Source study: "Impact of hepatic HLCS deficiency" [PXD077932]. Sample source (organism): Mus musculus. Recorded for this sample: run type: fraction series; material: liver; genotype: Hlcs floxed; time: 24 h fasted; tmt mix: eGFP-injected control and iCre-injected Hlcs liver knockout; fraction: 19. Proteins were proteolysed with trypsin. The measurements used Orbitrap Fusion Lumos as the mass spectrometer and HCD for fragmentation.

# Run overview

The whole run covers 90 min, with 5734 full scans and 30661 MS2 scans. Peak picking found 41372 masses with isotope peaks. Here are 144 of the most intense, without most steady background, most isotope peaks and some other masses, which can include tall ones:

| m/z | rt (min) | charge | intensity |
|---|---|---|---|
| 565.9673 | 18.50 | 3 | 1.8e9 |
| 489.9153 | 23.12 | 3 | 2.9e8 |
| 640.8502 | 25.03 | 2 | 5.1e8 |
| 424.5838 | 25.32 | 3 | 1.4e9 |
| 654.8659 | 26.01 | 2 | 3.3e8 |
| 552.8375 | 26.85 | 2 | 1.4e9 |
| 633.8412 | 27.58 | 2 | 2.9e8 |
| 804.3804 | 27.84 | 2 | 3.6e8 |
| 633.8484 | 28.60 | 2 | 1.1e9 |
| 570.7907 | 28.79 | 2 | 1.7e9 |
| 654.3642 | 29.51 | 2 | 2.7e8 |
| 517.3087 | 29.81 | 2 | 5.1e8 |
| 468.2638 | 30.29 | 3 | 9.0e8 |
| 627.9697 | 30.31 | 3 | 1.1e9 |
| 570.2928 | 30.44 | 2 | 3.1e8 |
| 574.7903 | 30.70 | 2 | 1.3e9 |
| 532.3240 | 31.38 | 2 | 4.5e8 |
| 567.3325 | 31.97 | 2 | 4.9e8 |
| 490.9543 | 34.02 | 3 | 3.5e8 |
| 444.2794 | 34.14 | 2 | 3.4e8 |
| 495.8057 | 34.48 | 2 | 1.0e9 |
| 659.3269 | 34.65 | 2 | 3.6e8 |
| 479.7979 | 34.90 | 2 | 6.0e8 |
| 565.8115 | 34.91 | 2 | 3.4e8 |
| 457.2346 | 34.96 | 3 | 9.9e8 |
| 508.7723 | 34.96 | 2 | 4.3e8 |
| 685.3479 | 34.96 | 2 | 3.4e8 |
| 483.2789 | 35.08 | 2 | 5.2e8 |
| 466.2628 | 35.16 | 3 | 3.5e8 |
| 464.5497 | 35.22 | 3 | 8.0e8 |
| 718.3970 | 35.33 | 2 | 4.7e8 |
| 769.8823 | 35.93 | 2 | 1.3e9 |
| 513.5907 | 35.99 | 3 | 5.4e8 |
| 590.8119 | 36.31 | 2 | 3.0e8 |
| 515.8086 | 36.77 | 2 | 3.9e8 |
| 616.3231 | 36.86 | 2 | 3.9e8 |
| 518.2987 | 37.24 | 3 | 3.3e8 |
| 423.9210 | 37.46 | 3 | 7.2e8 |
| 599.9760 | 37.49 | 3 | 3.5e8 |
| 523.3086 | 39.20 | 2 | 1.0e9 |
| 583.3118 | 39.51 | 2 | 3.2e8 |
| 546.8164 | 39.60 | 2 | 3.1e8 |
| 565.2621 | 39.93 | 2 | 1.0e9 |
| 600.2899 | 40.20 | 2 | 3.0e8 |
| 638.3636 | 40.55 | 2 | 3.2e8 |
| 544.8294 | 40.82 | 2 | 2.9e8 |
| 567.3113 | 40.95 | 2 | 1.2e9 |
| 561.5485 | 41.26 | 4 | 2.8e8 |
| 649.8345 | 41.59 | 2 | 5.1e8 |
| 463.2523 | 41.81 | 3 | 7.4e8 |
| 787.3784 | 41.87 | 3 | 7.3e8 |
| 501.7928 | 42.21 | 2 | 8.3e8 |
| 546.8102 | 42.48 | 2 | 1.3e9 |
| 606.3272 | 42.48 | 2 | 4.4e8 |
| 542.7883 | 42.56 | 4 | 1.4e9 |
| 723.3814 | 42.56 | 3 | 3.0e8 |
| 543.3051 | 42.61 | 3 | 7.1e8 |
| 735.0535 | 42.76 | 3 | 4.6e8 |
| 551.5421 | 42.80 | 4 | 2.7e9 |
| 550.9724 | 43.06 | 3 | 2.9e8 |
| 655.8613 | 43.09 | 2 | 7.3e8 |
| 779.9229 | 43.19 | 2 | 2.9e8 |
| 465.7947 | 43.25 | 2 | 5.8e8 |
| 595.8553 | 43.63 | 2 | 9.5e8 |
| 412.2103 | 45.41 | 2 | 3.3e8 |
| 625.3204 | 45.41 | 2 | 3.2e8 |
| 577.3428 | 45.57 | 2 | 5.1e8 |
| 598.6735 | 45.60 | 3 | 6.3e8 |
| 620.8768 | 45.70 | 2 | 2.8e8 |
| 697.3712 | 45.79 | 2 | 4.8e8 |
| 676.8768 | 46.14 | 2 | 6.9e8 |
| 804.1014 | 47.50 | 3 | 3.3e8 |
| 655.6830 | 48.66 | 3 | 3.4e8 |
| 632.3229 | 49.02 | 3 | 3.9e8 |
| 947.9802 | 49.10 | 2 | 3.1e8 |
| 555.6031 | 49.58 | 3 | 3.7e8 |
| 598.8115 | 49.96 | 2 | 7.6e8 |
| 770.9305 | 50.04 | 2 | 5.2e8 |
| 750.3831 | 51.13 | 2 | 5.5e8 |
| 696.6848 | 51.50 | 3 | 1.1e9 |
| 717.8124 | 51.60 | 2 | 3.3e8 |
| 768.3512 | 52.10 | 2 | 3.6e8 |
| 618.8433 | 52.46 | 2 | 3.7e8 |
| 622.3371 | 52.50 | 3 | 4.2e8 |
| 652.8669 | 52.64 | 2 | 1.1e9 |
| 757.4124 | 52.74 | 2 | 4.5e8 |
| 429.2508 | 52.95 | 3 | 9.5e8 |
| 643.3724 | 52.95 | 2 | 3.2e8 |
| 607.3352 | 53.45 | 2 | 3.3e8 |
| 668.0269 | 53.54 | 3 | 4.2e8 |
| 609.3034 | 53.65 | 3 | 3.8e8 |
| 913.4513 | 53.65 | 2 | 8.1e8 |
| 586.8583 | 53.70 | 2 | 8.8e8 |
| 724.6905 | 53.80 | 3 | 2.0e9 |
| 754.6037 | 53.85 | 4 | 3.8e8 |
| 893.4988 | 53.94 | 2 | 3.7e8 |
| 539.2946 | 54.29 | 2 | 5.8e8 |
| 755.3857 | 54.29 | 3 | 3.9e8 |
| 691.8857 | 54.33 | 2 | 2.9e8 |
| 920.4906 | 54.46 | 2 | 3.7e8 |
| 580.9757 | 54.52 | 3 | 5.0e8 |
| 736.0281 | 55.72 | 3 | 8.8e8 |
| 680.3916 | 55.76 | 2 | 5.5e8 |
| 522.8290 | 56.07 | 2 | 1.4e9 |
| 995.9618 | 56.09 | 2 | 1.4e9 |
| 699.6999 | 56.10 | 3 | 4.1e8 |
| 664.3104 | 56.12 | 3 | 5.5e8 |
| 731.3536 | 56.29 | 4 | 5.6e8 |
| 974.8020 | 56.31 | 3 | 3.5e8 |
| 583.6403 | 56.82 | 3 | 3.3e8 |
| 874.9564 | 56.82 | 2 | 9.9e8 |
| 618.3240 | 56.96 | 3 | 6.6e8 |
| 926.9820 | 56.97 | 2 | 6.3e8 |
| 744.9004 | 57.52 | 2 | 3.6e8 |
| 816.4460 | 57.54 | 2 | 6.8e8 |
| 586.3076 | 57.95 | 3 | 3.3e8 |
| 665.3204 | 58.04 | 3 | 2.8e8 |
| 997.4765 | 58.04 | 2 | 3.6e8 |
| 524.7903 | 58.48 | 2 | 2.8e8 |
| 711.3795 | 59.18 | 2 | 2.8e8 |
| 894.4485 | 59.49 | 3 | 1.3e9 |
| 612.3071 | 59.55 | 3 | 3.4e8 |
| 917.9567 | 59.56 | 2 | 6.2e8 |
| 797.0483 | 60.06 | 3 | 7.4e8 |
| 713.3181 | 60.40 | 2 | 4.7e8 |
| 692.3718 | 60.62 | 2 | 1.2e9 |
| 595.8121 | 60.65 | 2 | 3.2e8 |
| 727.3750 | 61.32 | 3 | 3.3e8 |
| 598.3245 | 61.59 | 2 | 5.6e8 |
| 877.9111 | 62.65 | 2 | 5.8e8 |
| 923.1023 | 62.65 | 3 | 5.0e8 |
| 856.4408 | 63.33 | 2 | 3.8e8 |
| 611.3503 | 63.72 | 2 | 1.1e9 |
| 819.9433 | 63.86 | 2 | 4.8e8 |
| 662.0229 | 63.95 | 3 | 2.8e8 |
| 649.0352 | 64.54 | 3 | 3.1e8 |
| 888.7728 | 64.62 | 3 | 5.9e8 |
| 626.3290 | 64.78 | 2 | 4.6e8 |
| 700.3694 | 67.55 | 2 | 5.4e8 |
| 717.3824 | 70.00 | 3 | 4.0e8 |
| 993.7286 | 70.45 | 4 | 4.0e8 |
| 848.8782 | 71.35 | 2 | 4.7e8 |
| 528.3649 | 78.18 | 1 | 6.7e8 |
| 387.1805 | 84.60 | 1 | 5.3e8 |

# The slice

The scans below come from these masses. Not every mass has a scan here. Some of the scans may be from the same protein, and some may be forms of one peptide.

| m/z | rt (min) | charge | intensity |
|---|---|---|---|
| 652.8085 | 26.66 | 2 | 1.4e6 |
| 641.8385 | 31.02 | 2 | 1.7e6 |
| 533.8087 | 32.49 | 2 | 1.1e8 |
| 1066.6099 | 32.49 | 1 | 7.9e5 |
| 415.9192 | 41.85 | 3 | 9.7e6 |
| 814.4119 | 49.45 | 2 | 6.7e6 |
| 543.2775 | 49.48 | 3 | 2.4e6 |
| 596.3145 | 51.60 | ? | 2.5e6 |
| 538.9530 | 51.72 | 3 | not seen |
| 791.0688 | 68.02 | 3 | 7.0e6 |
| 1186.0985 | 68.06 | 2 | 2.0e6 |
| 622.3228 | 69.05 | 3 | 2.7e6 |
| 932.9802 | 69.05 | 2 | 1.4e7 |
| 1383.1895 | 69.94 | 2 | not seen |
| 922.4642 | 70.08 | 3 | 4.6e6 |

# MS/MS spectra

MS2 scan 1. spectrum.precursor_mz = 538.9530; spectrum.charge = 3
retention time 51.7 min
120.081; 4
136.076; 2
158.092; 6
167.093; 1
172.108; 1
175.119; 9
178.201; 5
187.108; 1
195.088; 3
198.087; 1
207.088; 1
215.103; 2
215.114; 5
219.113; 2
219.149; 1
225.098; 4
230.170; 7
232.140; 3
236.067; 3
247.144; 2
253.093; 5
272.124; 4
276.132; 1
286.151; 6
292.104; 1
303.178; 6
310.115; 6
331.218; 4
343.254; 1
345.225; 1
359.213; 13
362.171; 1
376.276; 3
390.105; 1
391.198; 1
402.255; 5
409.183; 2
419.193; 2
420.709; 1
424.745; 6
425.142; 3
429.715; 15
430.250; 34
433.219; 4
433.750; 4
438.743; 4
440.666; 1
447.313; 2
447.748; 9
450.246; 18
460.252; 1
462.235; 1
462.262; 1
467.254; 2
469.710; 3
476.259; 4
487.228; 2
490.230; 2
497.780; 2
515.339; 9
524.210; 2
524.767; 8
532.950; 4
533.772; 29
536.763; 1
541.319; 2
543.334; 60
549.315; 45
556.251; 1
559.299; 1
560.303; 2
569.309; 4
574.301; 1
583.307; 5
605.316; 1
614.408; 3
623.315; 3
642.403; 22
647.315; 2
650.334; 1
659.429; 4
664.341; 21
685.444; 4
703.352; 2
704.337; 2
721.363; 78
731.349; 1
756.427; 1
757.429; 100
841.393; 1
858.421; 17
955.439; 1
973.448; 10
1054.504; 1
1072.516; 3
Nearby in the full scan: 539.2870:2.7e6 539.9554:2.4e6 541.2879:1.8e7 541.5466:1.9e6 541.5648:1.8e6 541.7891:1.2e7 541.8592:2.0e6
Top hit: [+229.1629]-EALVDHGDVFAGR (confidence 99%)
From: Cytochrome P450 2C54 (Cyp2c54, Q6XVG2)
Fragment assignments: 757.429 b5+, 721.363 y7+, 543.334 b3+, 549.315 y5+, 430.250 b2+, 533.772 b8++, 642.403 b4+, 664.341 y6+, 450.246 y4+, 858.421 y8+, 429.715 y8++, 359.213 b1+, 973.448 y9+, 447.748 b6++, 515.339 a3+, 175.119 y1+, 524.767 b8-H2O++, 230.170 intact tag, 158.092 y1-NH3+, 303.178 y3+, 310.115 internal DHG, 286.151 y3-NH3+, 402.255 a2+, 253.093 internal DH, 215.114 y2-NH3+, 583.307 b9++, 272.124 internal GDV, 476.259 b7++, 120.081 imm(F), 331.218 a1+, 225.098 internal DH-CO, 433.219 y4-NH3+, 438.743 b6-H2O++, 532.950 p-H2O+++, 425.142 internal DHGD, 1072.516 y10+, 614.408 a4+, 195.088 internal HG, 232.140 y2+, 704.337 y7-NH3+, 409.183 internal VDHG, 247.144 internal VF, 467.254 b7-H2O++, 215.103 internal VD, 219.113 internal FA, 419.193 internal GDVF, 647.315 y6-NH3+, 487.228 y9++, 703.352 y7-H2O+, 219.149 internal VF-CO, 420.709 y8-H2O++, 955.439 y9-H2O+, 536.763 y10++, 362.171 internal DVF, 167.093 internal HG-CO, 574.301 b9-H2O++, 1054.504 y10-H2O+, 187.108 internal VD-CO, 276.132 internal FAG, 841.393 y8-NH3+

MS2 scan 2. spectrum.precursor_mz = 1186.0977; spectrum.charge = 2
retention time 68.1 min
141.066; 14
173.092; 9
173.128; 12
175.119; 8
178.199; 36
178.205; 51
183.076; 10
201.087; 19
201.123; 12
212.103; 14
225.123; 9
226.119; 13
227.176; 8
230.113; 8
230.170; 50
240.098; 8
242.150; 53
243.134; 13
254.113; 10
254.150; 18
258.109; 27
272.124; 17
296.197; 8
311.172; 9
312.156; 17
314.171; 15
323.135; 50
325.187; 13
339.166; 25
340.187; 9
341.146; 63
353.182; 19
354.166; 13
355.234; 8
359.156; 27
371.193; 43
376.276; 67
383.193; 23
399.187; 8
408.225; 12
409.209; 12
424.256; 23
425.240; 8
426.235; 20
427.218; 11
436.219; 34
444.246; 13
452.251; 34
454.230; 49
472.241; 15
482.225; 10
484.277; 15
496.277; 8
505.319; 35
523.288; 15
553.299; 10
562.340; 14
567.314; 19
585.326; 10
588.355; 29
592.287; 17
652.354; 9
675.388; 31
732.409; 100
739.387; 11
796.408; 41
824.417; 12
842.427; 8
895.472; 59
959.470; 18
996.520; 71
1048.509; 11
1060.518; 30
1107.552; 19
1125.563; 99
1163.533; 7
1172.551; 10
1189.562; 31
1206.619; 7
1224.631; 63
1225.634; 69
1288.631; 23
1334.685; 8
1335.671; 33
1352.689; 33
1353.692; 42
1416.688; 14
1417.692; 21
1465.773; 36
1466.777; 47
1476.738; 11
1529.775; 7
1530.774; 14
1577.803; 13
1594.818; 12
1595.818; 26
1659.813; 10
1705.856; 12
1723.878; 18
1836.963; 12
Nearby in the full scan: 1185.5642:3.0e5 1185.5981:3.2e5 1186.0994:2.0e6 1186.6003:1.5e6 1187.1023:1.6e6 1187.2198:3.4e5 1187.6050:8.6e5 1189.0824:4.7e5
Top hit: EAASILQELQVETYGSM[+15.9949]EK[+229.1629] (confidence 99%)
From: 26S proteasome non-ATPase regulatory subunit 12 (Psmd12, Q9D8W5)
Fragment assignments: 732.409 y5-CH4SO+, 1125.563 y8-CH4SO+, 996.520 y7-CH4SO+, 1225.634 y9-CH4SO+ iso1, 376.276 y1+, 341.146 b4-H2O+, 1224.631 y9-CH4SO+, 895.472 y6-CH4SO+, 230.170 intact tag, 454.230 b5-H2O+, 1466.777 y11-CH4SO+ iso1, 371.193 internal LQE, 1353.692 y10-CH4SO+ iso1, 796.408 y5+, 1465.773 y11-CH4SO+, 505.319 y2+, 1352.689 y10-CH4SO+, 675.388 y4-CH4SO+, 1189.562 y8+, 1060.518 y7+, 588.355 y3-CH4SO+, 359.156 b4+, 1288.631 y9+, 1417.692 y10+ iso1, 201.087 b2+, 567.314 b6-H2O+, 353.182 internal LQE-H2O, 959.470 y6+, 272.124 b3+, 472.241 b5+, 484.277 internal ILQE, 1416.688 y10+, 212.103 internal AAS-H2O, 444.246 a5+, 1594.818 y12-CH4SO+, 824.417 b8-H2O+, 739.387 y4+, 254.113 b3-H2O+, 183.076 b2-H2O+, 585.326 b6+, 652.354 y3+, 173.092 a2+, 355.234 internal ILQ, 842.427 b8+, 230.113 internal AAS, 1529.775 y11+

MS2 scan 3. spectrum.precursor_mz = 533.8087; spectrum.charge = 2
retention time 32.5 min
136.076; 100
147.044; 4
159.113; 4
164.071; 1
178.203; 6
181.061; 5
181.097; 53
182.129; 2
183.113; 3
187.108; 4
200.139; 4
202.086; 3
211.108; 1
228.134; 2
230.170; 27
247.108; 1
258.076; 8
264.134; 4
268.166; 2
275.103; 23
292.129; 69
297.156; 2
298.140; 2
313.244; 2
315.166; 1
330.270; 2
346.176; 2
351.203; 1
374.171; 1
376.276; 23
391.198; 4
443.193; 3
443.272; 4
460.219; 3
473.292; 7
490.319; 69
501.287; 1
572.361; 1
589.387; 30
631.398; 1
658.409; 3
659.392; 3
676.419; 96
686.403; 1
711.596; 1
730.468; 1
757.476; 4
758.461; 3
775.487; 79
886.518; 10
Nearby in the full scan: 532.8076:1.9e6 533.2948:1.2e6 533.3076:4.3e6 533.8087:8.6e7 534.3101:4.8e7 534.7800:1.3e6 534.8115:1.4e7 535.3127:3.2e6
Top hit: YQVSVNK[+229.1629] (confidence 99%)
From: Fibrinogen beta chain (Fgb, Q8K0E8)
Fragment assignments: 136.076 imm(Y), 676.419 y4+, 775.487 y5+, 292.129 b2+, 490.319 y2+, 589.387 y3+, 230.170 intact tag, 376.276 y1+, 275.103 b2-NH3+, 886.518 y6-NH3+, 473.292 y2-NH3+, 159.113 internal VS-CO, 757.476 y5-H2O+, 391.198 b3+, 264.134 a2+, 187.108 internal VS, 200.139 internal QV-CO, 443.272 y6-H2O++, 659.392 y4-NH3+, 658.409 y4-H2O+, 758.461 y5-NH3+, 460.219 b4-H2O+, 228.134 internal QV, 297.156 internal QVS-H2O, 374.171 b3-NH3+, 572.361 y3-NH3+, 315.166 internal QVS

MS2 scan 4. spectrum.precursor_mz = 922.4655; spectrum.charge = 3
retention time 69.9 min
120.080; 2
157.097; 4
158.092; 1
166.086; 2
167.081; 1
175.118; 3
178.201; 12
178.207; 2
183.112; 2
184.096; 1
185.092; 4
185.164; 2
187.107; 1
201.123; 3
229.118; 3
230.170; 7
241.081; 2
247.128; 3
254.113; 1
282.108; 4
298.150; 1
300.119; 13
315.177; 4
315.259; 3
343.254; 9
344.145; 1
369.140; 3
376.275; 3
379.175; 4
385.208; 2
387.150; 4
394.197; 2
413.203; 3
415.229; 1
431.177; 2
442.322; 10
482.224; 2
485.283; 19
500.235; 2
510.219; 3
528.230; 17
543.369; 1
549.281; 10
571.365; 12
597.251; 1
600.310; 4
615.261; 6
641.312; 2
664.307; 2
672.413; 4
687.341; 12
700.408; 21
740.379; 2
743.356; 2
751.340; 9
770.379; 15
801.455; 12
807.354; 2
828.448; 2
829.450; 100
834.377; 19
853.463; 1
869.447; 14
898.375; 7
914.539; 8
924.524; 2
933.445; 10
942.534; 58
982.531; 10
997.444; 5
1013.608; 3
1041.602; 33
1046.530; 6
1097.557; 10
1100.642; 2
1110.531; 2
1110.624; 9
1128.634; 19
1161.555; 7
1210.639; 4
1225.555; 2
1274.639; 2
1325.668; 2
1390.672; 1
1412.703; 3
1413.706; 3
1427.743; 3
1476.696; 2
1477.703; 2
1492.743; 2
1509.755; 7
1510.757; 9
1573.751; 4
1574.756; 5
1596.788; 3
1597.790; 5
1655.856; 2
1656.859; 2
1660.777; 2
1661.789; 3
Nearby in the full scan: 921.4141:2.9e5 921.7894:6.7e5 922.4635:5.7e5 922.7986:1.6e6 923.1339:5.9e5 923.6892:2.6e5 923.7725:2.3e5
Top hit: [+229.1629]-LVEEEIVSPSDLDLVM[+15.9949]SDGLGM[+15.9949]R (confidence 99%)
From: Lambda-crystallin homolog (Cryl1, Q99KP3)
Fragment assignments: 829.450 b5+, 942.534 b6+, 1041.602 b7+, 700.408 b4+, 485.283 y5-CH4SO+, 1128.634 b8+, 834.377 y8-CH4SO+, 528.230 internal PSDLD, 300.119 internal PSD, 801.455 a5+, 571.365 b3+, 687.341 y7-CH4SO+, 442.322 b2+, 933.445 y9-CH4SO+, 549.281 y5+, 1110.624 b8-H2O+, 343.254 b1+, 751.340 y7+, 914.539 a6+, 898.375 y8+, 1161.555 y11-CH4SO+, 230.170 intact tag, 1046.530 y10-CH4SO+, 1574.756 y15-CH4SO+ iso1, 997.444 y9+, 157.097 internal SP-CO, 387.150 internal SPSD, 315.177 y3-CH4SO+, 1573.751 y15-CH4SO+, 282.108 internal PSD-H2O, 379.175 y3+, 600.310 y6-CH4SO+, 185.092 internal SP, 672.413 a4+, 175.118 y1+, 413.203 internal PSDL, 1661.789 y16-CH4SO+ iso1, 229.118 internal VE, 315.259 a1+, 1427.743 b11+, 1013.608 a7+, 201.123 internal VE-CO, 664.307 y6+, 1656.859 b13+ iso1, 1477.703 y14-CH4SO+ iso1, 1225.555 y11+, 1110.531 y10+, 1274.639 y12-CH4SO+, 1100.642 a8+, 1476.696 y14-CH4SO+, 1655.856 b13+, 641.312 internal PSDLDL, 1660.777 y16-CH4SO+, 431.177 internal SDLD, 924.524 b6-H2O+, 187.107 internal VS, 344.145 internal DLD, 543.369 a3+, 167.081 internal SP-H2O, 158.092 y1-NH3+

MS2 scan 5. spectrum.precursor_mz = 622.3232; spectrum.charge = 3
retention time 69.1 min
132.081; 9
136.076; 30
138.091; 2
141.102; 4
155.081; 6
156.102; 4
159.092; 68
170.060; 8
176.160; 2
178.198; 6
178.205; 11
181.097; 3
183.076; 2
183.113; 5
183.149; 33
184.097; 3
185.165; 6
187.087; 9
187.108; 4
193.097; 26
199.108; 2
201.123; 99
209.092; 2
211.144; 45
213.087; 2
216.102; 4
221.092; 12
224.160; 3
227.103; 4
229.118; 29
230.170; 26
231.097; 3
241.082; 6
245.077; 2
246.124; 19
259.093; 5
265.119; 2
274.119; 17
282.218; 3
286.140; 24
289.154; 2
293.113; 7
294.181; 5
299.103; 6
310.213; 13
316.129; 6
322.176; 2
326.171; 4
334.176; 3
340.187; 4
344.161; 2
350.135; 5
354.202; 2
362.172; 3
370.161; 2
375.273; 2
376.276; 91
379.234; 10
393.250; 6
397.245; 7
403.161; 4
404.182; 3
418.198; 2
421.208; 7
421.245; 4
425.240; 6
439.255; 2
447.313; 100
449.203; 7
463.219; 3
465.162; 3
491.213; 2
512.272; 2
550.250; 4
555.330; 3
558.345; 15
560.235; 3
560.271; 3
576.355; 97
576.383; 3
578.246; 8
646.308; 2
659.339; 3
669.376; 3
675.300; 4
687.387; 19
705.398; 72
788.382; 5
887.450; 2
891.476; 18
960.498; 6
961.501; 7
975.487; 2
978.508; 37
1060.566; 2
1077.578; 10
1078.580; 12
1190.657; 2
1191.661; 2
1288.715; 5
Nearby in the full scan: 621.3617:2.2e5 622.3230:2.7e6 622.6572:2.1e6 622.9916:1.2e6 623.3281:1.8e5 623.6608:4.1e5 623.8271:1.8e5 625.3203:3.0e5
Top hit: DLGYEPLVSWEEAK[+229.1629] (confidence 99%)
From: NADPH-dependent 3-keto-steroid reductase Hsd3b4 (Hsd3b4, Q61767) (or a close relative)
Fragment assignments: 447.313 y2+, 201.123 a2+, 576.355 y3+, 376.276 y1+, 705.398 y4+, 159.092 imm(W), 211.144 internal PL, 978.508 y6+, 183.149 internal PL-CO, 136.076 imm(Y), 229.118 b2+, 193.097 internal GY-CO, 230.170 intact tag, 286.140 b3+, 246.124 internal SW-CO, 687.387 y4-H2O+, 891.476 y5+, 274.119 internal SW, 558.345 y3-H2O+, 310.213 internal PLV, 1078.580 y7+ iso1, 221.092 internal GY, 1077.578 y7+, 578.246 b5+, 397.245 internal PLVS, 421.208 a4+, 293.113 internal YE, 449.203 b4+, 961.501 y6-H2O+ iso1, 960.498 y6-H2O+, 241.082 internal EE-H2O, 316.129 internal WE, 350.135 internal GYE, 259.093 internal EE, 788.382 b7+, 227.103 internal EP, 187.108 internal VS, 550.250 a5+, 340.187 internal EPL, 403.161 internal SWE, 675.300 b6+, 224.160 y2++, 463.219 internal LGYE, 560.235 b5-H2O+, 334.176 internal LGY, 231.097 internal EE-CO, 209.092 internal EP-H2O, 322.176 internal EPL-H2O, 439.255 internal EPLV, 887.450 b8+, 1191.661 y8+ iso1, 265.119 internal YE-CO, 199.108 internal EP-CO, 1190.657 y8+

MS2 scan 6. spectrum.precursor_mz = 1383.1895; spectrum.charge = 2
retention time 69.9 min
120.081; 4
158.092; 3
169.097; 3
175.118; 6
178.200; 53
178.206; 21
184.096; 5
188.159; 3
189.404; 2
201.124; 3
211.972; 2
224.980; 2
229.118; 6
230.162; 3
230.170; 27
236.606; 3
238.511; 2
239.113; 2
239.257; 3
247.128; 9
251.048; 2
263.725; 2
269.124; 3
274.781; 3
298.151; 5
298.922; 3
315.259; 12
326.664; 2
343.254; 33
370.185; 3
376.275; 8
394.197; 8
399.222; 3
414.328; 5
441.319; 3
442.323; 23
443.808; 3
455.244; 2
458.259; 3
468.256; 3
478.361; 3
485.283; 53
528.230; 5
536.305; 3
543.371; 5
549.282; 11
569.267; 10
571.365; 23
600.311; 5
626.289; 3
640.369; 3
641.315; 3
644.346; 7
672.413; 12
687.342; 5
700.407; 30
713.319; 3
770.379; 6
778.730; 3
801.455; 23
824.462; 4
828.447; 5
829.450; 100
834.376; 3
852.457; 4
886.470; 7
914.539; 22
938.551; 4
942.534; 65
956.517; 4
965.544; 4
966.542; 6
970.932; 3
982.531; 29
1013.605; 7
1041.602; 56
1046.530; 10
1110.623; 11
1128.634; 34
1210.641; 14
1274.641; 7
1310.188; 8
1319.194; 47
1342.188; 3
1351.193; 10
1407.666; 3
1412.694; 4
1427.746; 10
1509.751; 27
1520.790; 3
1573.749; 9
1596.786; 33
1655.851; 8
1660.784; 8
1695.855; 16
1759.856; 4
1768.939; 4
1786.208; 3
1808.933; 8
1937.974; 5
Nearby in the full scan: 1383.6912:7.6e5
Same neutral mass as scan 4, in a different charge state and at about the same time. The peaks in common include that scan's b5+, b6+, b7+, b8+, b11+, b13+, y1+ and y5+.
Top hit: [+229.1629]-LVEEEIVSPSDLDLVM[+15.9949]SDGLGM[+15.9949]R (confidence 99%)
From: Lambda-crystallin homolog (Cryl1, Q99KP3)
Fragment assignments: 829.450 b5+, 942.534 b6+, 1041.602 b7+, 485.283 y5-CH4SO+, 1128.634 b8+, 343.254 b1+, 700.407 b4+, 230.170 intact tag, 442.323 b2+, 571.365 b3+, 801.455 a5+, 914.539 a6+, 672.413 a4+, 315.259 a1+, 1110.623 b8-H2O+, 549.282 y5+, 1046.530 y10-CH4SO+, 1351.193 p-CH4SO++, 1427.746 b11+, 1573.749 y15-CH4SO+, 1660.784 y16-CH4SO+, 1655.851 b13+, 1013.605 a7+, 1274.641 y12-CH4SO+, 175.118 y1+, 687.342 y7-CH4SO+, 528.230 internal PSDLD, 600.311 y6-CH4SO+, 414.328 a2+, 543.371 a3+, 1759.856 y17-CH4SO+, 1768.939 b14+, 641.315 internal PSDLDL, 158.092 y1-NH3+, 834.376 y8-CH4SO+

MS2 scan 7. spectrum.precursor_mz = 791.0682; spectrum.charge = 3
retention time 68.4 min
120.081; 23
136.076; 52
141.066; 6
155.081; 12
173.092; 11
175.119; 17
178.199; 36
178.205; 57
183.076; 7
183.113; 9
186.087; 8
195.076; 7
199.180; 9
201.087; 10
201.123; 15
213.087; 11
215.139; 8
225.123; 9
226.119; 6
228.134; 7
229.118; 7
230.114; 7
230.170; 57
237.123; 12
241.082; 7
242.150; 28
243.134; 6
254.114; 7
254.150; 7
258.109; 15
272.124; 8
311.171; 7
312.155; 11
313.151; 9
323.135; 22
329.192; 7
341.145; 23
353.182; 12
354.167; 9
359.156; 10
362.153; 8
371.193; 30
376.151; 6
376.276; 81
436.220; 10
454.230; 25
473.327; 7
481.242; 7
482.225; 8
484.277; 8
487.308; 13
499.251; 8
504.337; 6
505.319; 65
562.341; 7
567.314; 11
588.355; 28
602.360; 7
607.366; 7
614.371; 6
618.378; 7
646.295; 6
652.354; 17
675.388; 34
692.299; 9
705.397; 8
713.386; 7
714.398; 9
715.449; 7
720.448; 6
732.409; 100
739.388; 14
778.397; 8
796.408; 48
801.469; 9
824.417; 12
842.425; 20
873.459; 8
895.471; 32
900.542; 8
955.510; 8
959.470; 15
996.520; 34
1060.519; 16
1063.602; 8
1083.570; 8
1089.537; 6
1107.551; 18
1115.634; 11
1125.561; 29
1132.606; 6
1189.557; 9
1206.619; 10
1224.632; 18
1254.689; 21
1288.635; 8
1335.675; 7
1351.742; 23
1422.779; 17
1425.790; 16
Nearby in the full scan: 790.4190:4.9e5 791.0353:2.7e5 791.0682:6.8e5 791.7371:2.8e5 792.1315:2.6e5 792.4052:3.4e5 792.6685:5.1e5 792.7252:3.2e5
The same neutral mass as scan 2, at another charge and at about the same time. The peaks in common include that scan's y2+, y3+, y4+, y5+, y6+, y7+, y8+ and y9+.
Top hit: EAASILQELQVETYGSM[+15.9949]EK[+229.1629] (confidence 99%)
From: 26S proteasome non-ATPase regulatory subunit 12 (Psmd12, Q9D8W5)
Fragment assignments: 732.409 y5-CH4SO+, 376.276 y1+, 505.319 y2+, 230.170 intact tag, 136.076 imm(Y), 796.408 y5+, 675.388 y4-CH4SO+, 996.520 y7-CH4SO+, 895.471 y6-CH4SO+, 371.193 internal LQE, 1125.561 y8-CH4SO+, 588.355 y3-CH4SO+, 454.230 b5-H2O+, 341.145 b4-H2O+, 842.425 b8+, 1224.632 y9-CH4SO+, 652.354 y3+, 1060.519 y7+, 959.470 y6+, 739.388 y4+, 487.308 y2-H2O+, 353.182 internal LQE-H2O, 824.417 b8-H2O+, 173.092 a2+, 567.314 b6-H2O+, 359.156 b4+, 201.087 b2+, 1189.557 y8+, 955.510 b9+, 272.124 b3+, 484.277 internal ILQE, 1083.570 b10+, 778.397 y5-H2O+, 499.251 internal QELQ, 1288.635 y9+, 230.114 internal AAS, 713.386 b7+, 254.114 b3-H2O+, 183.076 b2-H2O+

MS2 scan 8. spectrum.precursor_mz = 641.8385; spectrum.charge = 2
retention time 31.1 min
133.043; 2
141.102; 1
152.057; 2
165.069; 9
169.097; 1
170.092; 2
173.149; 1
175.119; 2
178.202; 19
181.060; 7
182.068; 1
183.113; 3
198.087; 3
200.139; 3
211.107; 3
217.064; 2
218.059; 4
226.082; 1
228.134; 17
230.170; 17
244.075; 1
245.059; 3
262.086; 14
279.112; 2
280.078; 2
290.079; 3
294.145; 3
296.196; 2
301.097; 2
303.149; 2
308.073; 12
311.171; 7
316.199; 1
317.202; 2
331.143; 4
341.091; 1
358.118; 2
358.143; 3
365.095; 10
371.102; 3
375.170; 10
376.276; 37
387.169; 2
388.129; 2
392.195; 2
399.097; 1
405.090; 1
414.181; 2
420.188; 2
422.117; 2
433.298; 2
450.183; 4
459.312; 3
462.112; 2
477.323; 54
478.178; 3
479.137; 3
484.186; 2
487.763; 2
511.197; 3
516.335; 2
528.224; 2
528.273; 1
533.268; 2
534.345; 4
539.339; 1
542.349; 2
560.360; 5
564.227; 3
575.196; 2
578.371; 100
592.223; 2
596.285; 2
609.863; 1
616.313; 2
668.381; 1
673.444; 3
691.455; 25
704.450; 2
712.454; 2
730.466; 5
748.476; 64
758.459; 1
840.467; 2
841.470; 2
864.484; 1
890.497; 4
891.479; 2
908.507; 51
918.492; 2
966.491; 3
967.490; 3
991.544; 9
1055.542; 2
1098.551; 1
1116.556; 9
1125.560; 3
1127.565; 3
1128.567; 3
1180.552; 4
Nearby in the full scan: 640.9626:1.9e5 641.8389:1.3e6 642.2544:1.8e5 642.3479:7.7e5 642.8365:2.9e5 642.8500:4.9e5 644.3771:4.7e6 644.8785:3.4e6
Top hit: INM[+15.9949]C[+57.0215]GLTTK[+229.1629] (confidence 99%)
From: Aspartate aminotransferase, cytoplasmic (Got1, P05201)
Fragment assignments: 578.371 y3+, 748.476 y5+, 477.323 y2+, 908.507 y6+, 376.276 y1+, 691.455 y4+, 230.170 intact tag, 228.134 b2+, 262.086 internal NM[+15.9949], 308.073 internal M[+15.9949]C[+57.0215], 375.170 b3+, 365.095 internal M[+15.9949]C[+57.0215]G, 991.544 y7-CH4SO+, 311.171 b3-CH4SO+, 560.360 y3-H2O+, 730.466 y5-H2O+, 331.143 internal C[+57.0215]GL, 890.497 y6-H2O+, 218.059 internal C[+57.0215]G, 200.139 a2+, 459.312 y2-H2O+, 358.143 b3-NH3+, 479.137 internal NM[+15.9949]C[+57.0215]G, 564.227 a5+, 673.444 y4-H2O+, 211.107 b2-NH3+, 478.178 internal M[+15.9949]C[+57.0215]GL, 528.224 b5-CH4SO+, 422.117 internal NM[+15.9949]C[+57.0215], 891.479 y6-NH3+, 133.043 imm(C(cam)), 280.078 internal M[+15.9949]C[+57.0215]-CO, 1055.542 y7+, 575.196 b5-NH3+, 592.223 b5+, 528.273 y7++

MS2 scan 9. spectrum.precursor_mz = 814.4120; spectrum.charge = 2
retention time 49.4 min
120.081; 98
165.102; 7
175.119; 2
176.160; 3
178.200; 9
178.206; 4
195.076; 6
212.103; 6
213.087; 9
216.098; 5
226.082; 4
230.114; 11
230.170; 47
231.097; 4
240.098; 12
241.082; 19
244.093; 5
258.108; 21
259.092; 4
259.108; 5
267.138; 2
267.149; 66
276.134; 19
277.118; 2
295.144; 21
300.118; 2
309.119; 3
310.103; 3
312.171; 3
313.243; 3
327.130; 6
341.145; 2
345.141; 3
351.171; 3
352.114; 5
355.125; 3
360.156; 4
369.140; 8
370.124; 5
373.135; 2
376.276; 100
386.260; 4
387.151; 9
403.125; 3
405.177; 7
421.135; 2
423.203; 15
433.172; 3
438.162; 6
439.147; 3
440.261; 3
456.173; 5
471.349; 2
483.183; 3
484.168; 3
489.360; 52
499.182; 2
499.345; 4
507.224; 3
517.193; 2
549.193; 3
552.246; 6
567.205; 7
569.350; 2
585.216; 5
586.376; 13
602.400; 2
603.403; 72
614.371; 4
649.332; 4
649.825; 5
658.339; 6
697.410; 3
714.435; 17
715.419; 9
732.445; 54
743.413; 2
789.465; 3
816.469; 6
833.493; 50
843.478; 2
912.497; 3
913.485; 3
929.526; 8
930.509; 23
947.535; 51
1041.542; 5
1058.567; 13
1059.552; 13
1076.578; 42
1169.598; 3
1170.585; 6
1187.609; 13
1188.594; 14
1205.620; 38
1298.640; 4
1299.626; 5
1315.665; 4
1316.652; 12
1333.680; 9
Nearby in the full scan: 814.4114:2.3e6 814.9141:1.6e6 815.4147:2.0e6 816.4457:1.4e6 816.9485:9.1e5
Top hit: FFQEENTENLK[+229.1629] (confidence 99%)
From: 26S proteasome non-ATPase regulatory subunit 12 (Psmd12, Q9D8W5)
Fragment assignments: 376.276 y1+, 120.081 imm(F), 603.403 y3+, 267.149 a2+, 732.445 y4+, 489.360 y2+, 947.535 y6+, 833.493 y5+, 230.170 intact tag, 1076.578 y7+, 1205.620 y8+, 930.509 y6-NH3+, 295.144 b2+, 258.108 internal QE, 276.134 internal FQ, 241.082 internal EE-H2O, 714.435 y4-H2O+, 423.203 b3+, 1188.594 y8-NH3+, 1058.567 y7-H2O+, 586.376 y3-NH3+, 1059.552 y7-NH3+, 1187.609 y8-H2O+, 1316.652 y9-NH3+, 240.098 internal QE-H2O, 230.114 internal QE-CO, 715.419 y4-NH3+, 213.087 internal TE-H2O, 1333.680 y9+, 387.151 internal QEE, 369.140 internal QEE-H2O, 929.526 y6-H2O+, 405.177 internal FQE, 552.246 b4+, 327.130 internal ENT-H2O, 658.339 y9-H2O++, 816.469 y5-NH3+, 216.098 internal NT, 244.093 internal EN, 226.082 internal EN-H2O, 231.097 internal TE, 1315.665 y9-H2O+, 259.092 internal EE, 355.125 internal EEN-H2O, 345.141 internal ENT, 471.349 y2-H2O+, 373.135 internal EEN

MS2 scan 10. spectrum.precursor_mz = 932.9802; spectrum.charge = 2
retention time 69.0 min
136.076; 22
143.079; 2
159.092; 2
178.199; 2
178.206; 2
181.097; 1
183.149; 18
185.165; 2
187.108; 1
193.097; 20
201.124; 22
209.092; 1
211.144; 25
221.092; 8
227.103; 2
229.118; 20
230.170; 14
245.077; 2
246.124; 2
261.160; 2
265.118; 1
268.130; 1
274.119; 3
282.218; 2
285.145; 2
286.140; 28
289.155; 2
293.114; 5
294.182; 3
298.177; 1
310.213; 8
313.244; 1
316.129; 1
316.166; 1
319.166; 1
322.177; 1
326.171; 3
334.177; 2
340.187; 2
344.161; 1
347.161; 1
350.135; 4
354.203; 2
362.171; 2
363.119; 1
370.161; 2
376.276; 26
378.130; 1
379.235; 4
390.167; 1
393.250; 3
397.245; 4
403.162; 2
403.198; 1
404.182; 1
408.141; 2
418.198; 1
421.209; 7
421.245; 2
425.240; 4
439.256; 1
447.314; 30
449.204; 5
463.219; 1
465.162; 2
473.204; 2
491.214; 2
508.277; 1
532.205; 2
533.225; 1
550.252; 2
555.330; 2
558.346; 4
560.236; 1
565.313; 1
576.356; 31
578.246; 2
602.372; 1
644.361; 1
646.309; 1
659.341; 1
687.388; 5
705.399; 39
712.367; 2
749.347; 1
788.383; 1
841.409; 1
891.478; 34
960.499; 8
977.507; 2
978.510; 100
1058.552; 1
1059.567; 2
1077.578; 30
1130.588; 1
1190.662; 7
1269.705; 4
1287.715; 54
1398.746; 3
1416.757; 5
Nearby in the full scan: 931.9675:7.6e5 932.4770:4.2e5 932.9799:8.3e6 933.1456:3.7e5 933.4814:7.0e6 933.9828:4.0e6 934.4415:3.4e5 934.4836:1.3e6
Same neutral mass as scan 5, at another charge and at about the same time. Shared peaks include scan 5's y1+, y2+, y3+, y4+, y5+, y6+, y7+ and y8+.
Top hit: DLGYEPLVSWEEAK[+229.1629] (confidence 99%)
From: NADPH-dependent 3-keto-steroid reductase Hsd3b4 (Hsd3b4, Q61767) (or a close relative)
Fragment assignments: 978.510 y6+, 1287.715 y9+, 705.399 y4+, 891.478 y5+, 576.356 y3+, 1077.578 y7+, 447.314 y2+, 286.140 b3+, 376.276 y1+, 211.144 internal PL, 136.076 imm(Y), 201.124 a2+, 229.118 b2+, 193.097 internal GY-CO, 183.149 internal PL-CO, 230.170 intact tag, 221.092 internal GY, 960.499 y6-H2O+, 310.213 internal PLV, 1190.662 y8+, 421.209 a4+, 687.388 y4-H2O+, 293.114 internal YE, 1416.757 y10+, 449.204 b4+, 1269.705 y9-H2O+, 397.245 internal PLVS, 558.346 y3-H2O+, 350.135 internal GYE, 274.119 internal SW, 1398.746 y10-H2O+, 1059.567 y7-H2O+, 340.187 internal EPL, 159.092 imm(W), 403.162 internal SWE, 550.252 a5+, 578.246 b5+, 712.367 internal PLVSWE, 246.124 internal SW-CO, 334.177 internal LGY, 227.103 internal EP, 532.205 internal SWEE, 560.236 b5-H2O+, 390.167 internal YEP, 644.361 y9++, 268.130 b3-H2O+, 187.108 internal VS, 439.256 internal EPLV, 316.129 internal WE, 322.177 internal EPL-H2O, 463.219 internal LGYE, 265.118 internal YE-CO, 209.092 internal EP-H2O, 788.383 b7+

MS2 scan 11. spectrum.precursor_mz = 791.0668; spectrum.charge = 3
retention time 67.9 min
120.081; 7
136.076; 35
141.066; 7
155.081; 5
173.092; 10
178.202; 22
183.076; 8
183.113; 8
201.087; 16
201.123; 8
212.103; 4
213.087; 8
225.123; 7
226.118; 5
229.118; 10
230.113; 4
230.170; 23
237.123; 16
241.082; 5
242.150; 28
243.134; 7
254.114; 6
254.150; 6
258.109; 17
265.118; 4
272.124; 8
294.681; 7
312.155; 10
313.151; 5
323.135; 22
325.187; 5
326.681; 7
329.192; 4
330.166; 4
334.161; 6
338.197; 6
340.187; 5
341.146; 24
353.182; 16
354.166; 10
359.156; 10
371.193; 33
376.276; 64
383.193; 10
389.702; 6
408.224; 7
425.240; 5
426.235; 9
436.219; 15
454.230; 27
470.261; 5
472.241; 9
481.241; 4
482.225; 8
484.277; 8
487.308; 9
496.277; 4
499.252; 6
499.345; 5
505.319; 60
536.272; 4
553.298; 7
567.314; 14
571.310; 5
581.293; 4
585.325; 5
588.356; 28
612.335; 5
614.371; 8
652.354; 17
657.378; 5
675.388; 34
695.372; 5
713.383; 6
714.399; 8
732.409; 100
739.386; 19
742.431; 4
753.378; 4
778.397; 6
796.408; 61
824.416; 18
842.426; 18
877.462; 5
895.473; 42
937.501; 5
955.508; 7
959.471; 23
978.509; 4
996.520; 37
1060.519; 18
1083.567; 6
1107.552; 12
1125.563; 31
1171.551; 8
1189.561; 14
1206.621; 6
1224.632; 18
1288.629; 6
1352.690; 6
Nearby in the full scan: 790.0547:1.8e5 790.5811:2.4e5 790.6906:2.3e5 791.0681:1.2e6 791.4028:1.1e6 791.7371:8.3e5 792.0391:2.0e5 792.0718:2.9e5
Same neutral mass as scan 2, in a different charge state and at about the same time. The peaks in common include scan 2's y2+, y3+, y4+, y5+, y6+, y7+, y8+ and y9+.
Top hit: EAASILQELQVETYGSM[+15.9949]EK[+229.1629] (confidence 99%)
From: 26S proteasome non-ATPase regulatory subunit 12 (Psmd12, Q9D8W5)
Fragment assignments: 732.409 y5-CH4SO+, 376.276 y1+, 796.408 y5+, 505.319 y2+, 895.473 y6-CH4SO+, 996.520 y7-CH4SO+, 136.076 imm(Y), 675.388 y4-CH4SO+, 371.193 internal LQE, 1125.563 y8-CH4SO+, 588.356 y3-CH4SO+, 242.150 internal LQ, 454.230 b5-H2O+, 341.146 b4-H2O+, 230.170 intact tag, 959.471 y6+, 739.386 y4+, 1224.632 y9-CH4SO+, 842.426 b8+, 1060.519 y7+, 824.416 b8-H2O+, 258.109 internal QE, 652.354 y3+, 353.182 internal LQE-H2O, 237.123 internal TY-CO, 201.087 b2+, 1189.561 y8+, 567.314 b6-H2O+, 312.155 internal VET-H2O, 229.118 internal VE, 359.156 b4+, 173.092 a2+, 487.308 y2-H2O+, 472.241 b5+, 1171.551 y8-H2O+, 201.123 internal SI, 484.277 internal ILQE, 183.076 b2-H2O+, 183.113 internal SI-H2O, 272.124 b3+, 225.123 internal EL-H2O, 326.681 y3++, 955.508 b9+, 294.681 y3-CH4SO++, 243.134 internal EL, 499.252 internal QELQ, 713.383 b7+, 1288.629 y9+, 1083.567 b10+, 1352.690 y10-CH4SO+, 778.397 y5-H2O+, 254.114 b3-H2O+, 389.702 y5-H2O++, 695.372 b7-H2O+, 585.325 b6+, 470.261 internal ELQV, 937.501 b9-H2O+, 212.103 internal AAS-H2O, 230.113 internal AAS, 330.166 internal VET, 265.118 internal TY

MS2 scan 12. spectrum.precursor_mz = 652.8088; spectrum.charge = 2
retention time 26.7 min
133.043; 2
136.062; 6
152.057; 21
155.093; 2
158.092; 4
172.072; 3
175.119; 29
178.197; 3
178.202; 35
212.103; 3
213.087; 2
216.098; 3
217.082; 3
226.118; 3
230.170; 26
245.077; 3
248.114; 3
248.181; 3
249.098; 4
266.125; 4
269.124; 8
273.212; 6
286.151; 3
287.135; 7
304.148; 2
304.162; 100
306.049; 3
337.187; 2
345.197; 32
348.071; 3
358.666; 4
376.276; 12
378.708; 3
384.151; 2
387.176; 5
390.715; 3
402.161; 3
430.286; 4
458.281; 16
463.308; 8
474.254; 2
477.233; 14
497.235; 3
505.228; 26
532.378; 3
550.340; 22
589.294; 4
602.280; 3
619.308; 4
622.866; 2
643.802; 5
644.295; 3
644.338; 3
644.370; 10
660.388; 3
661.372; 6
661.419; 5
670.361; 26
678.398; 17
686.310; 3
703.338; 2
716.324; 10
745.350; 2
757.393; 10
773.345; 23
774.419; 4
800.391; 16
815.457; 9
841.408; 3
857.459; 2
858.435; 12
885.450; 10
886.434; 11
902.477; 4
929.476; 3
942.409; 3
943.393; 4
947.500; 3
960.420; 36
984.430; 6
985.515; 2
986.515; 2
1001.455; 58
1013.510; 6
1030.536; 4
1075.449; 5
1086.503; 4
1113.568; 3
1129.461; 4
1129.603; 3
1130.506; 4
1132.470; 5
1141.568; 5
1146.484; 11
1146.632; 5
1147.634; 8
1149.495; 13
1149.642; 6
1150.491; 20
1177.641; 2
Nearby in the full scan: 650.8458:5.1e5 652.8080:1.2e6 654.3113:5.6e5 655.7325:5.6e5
Top hit: [+229.1629]-DC[+57.0215]PNGLDER (confidence 99%)
From: Transmembrane protease serine 6 (Tmprss6, Q9DBI0)
Fragment assignments: 304.162 y2+, 1001.455 b7+, 960.420 y8+, 345.197 b1+, 175.119 y1+, 230.170 intact tag, 505.228 b2+, 773.345 b5+, 800.391 y7+, 477.233 a2+, 858.435 a6+, 886.434 b6+, 716.324 b4+, 269.124 internal PNG, 287.135 y2-NH3+, 984.430 b7-NH3+, 643.802 p-H2O++, 589.294 y5+, 943.393 y8-NH3+, 1130.506 b8+, 158.092 y1-NH3+, 286.151 y2-H2O+, 497.235 internal PNGLD, 644.295 p-NH3++, 942.409 y8-H2O+, 402.161 y3-NH3+, 172.072 internal NG, 245.077 internal DE, 212.103 internal PN, 217.082 internal DE-CO, 602.280 b3+, 686.310 y6-NH3+, 745.350 a5+, 133.043 imm(C(cam)), 703.338 y6+
Further peaks fit a co-eluting peptide: [+229.1629]-DLPDSQQQHQSSK[+229.1629] (3+, m/z 652.68): 376.276 y1+, 458.281 b2+, 463.308 y2+, 550.340 y3+, 670.361 b4+, 678.398 y4+, 757.393 b5+, 815.457 y5+, 885.450 b6+, 1013.510 b7+, 1141.568 b8+

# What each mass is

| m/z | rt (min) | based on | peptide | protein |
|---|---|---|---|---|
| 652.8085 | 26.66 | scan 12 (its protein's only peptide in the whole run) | [+229.1629]-DC[+57.0215]PNGLDER | Tmprss6 (rests on one peptide) |
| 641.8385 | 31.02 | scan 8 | INM[+15.9949]C[+57.0215]GLTTK[+229.1629] | Got1 |
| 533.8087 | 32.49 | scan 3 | YQVSVNK[+229.1629] | Fgb |
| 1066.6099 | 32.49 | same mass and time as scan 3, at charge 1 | YQVSVNK[+229.1629] | Fgb |
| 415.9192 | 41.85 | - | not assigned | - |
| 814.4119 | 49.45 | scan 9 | FFQEENTENLK[+229.1629] | Psmd12 |
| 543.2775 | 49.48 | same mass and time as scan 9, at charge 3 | FFQEENTENLK[+229.1629] | Psmd12 |
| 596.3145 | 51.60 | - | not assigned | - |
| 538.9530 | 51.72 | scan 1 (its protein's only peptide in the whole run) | [+229.1629]-EALVDHGDVFAGR | Cyp2c54 (rests on one peptide) |
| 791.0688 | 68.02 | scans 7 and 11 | EAASILQELQVETYGSM[+15.9949]EK[+229.1629] | Psmd12 |
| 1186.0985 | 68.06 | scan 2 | EAASILQELQVETYGSM[+15.9949]EK[+229.1629] | Psmd12 |
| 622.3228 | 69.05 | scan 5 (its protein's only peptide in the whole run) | DLGYEPLVSWEEAK[+229.1629] | Hsd3b4 (or a close relative) (rests on one peptide) |
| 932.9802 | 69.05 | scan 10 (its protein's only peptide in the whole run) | DLGYEPLVSWEEAK[+229.1629] | Hsd3b4 (or a close relative) (rests on one peptide) |
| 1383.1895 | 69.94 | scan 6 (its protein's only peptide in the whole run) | [+229.1629]-LVEEEIVSPSDLDLVM[+15.9949]SDGLGM[+15.9949]R | Cryl1 (rests on one peptide) |
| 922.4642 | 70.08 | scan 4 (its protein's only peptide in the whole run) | [+229.1629]-LVEEEIVSPSDLDLVM[+15.9949]SDGLGM[+15.9949]R | Cryl1 (rests on one peptide) |

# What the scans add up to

- Scans 2, 7, 9 and 11: 2 peptides of 26S proteasome non-ATPase regulatory subunit 12 (Psmd12, Q9D8W5). These scans cover residues 161-179 and 213-223 of its 456 residues.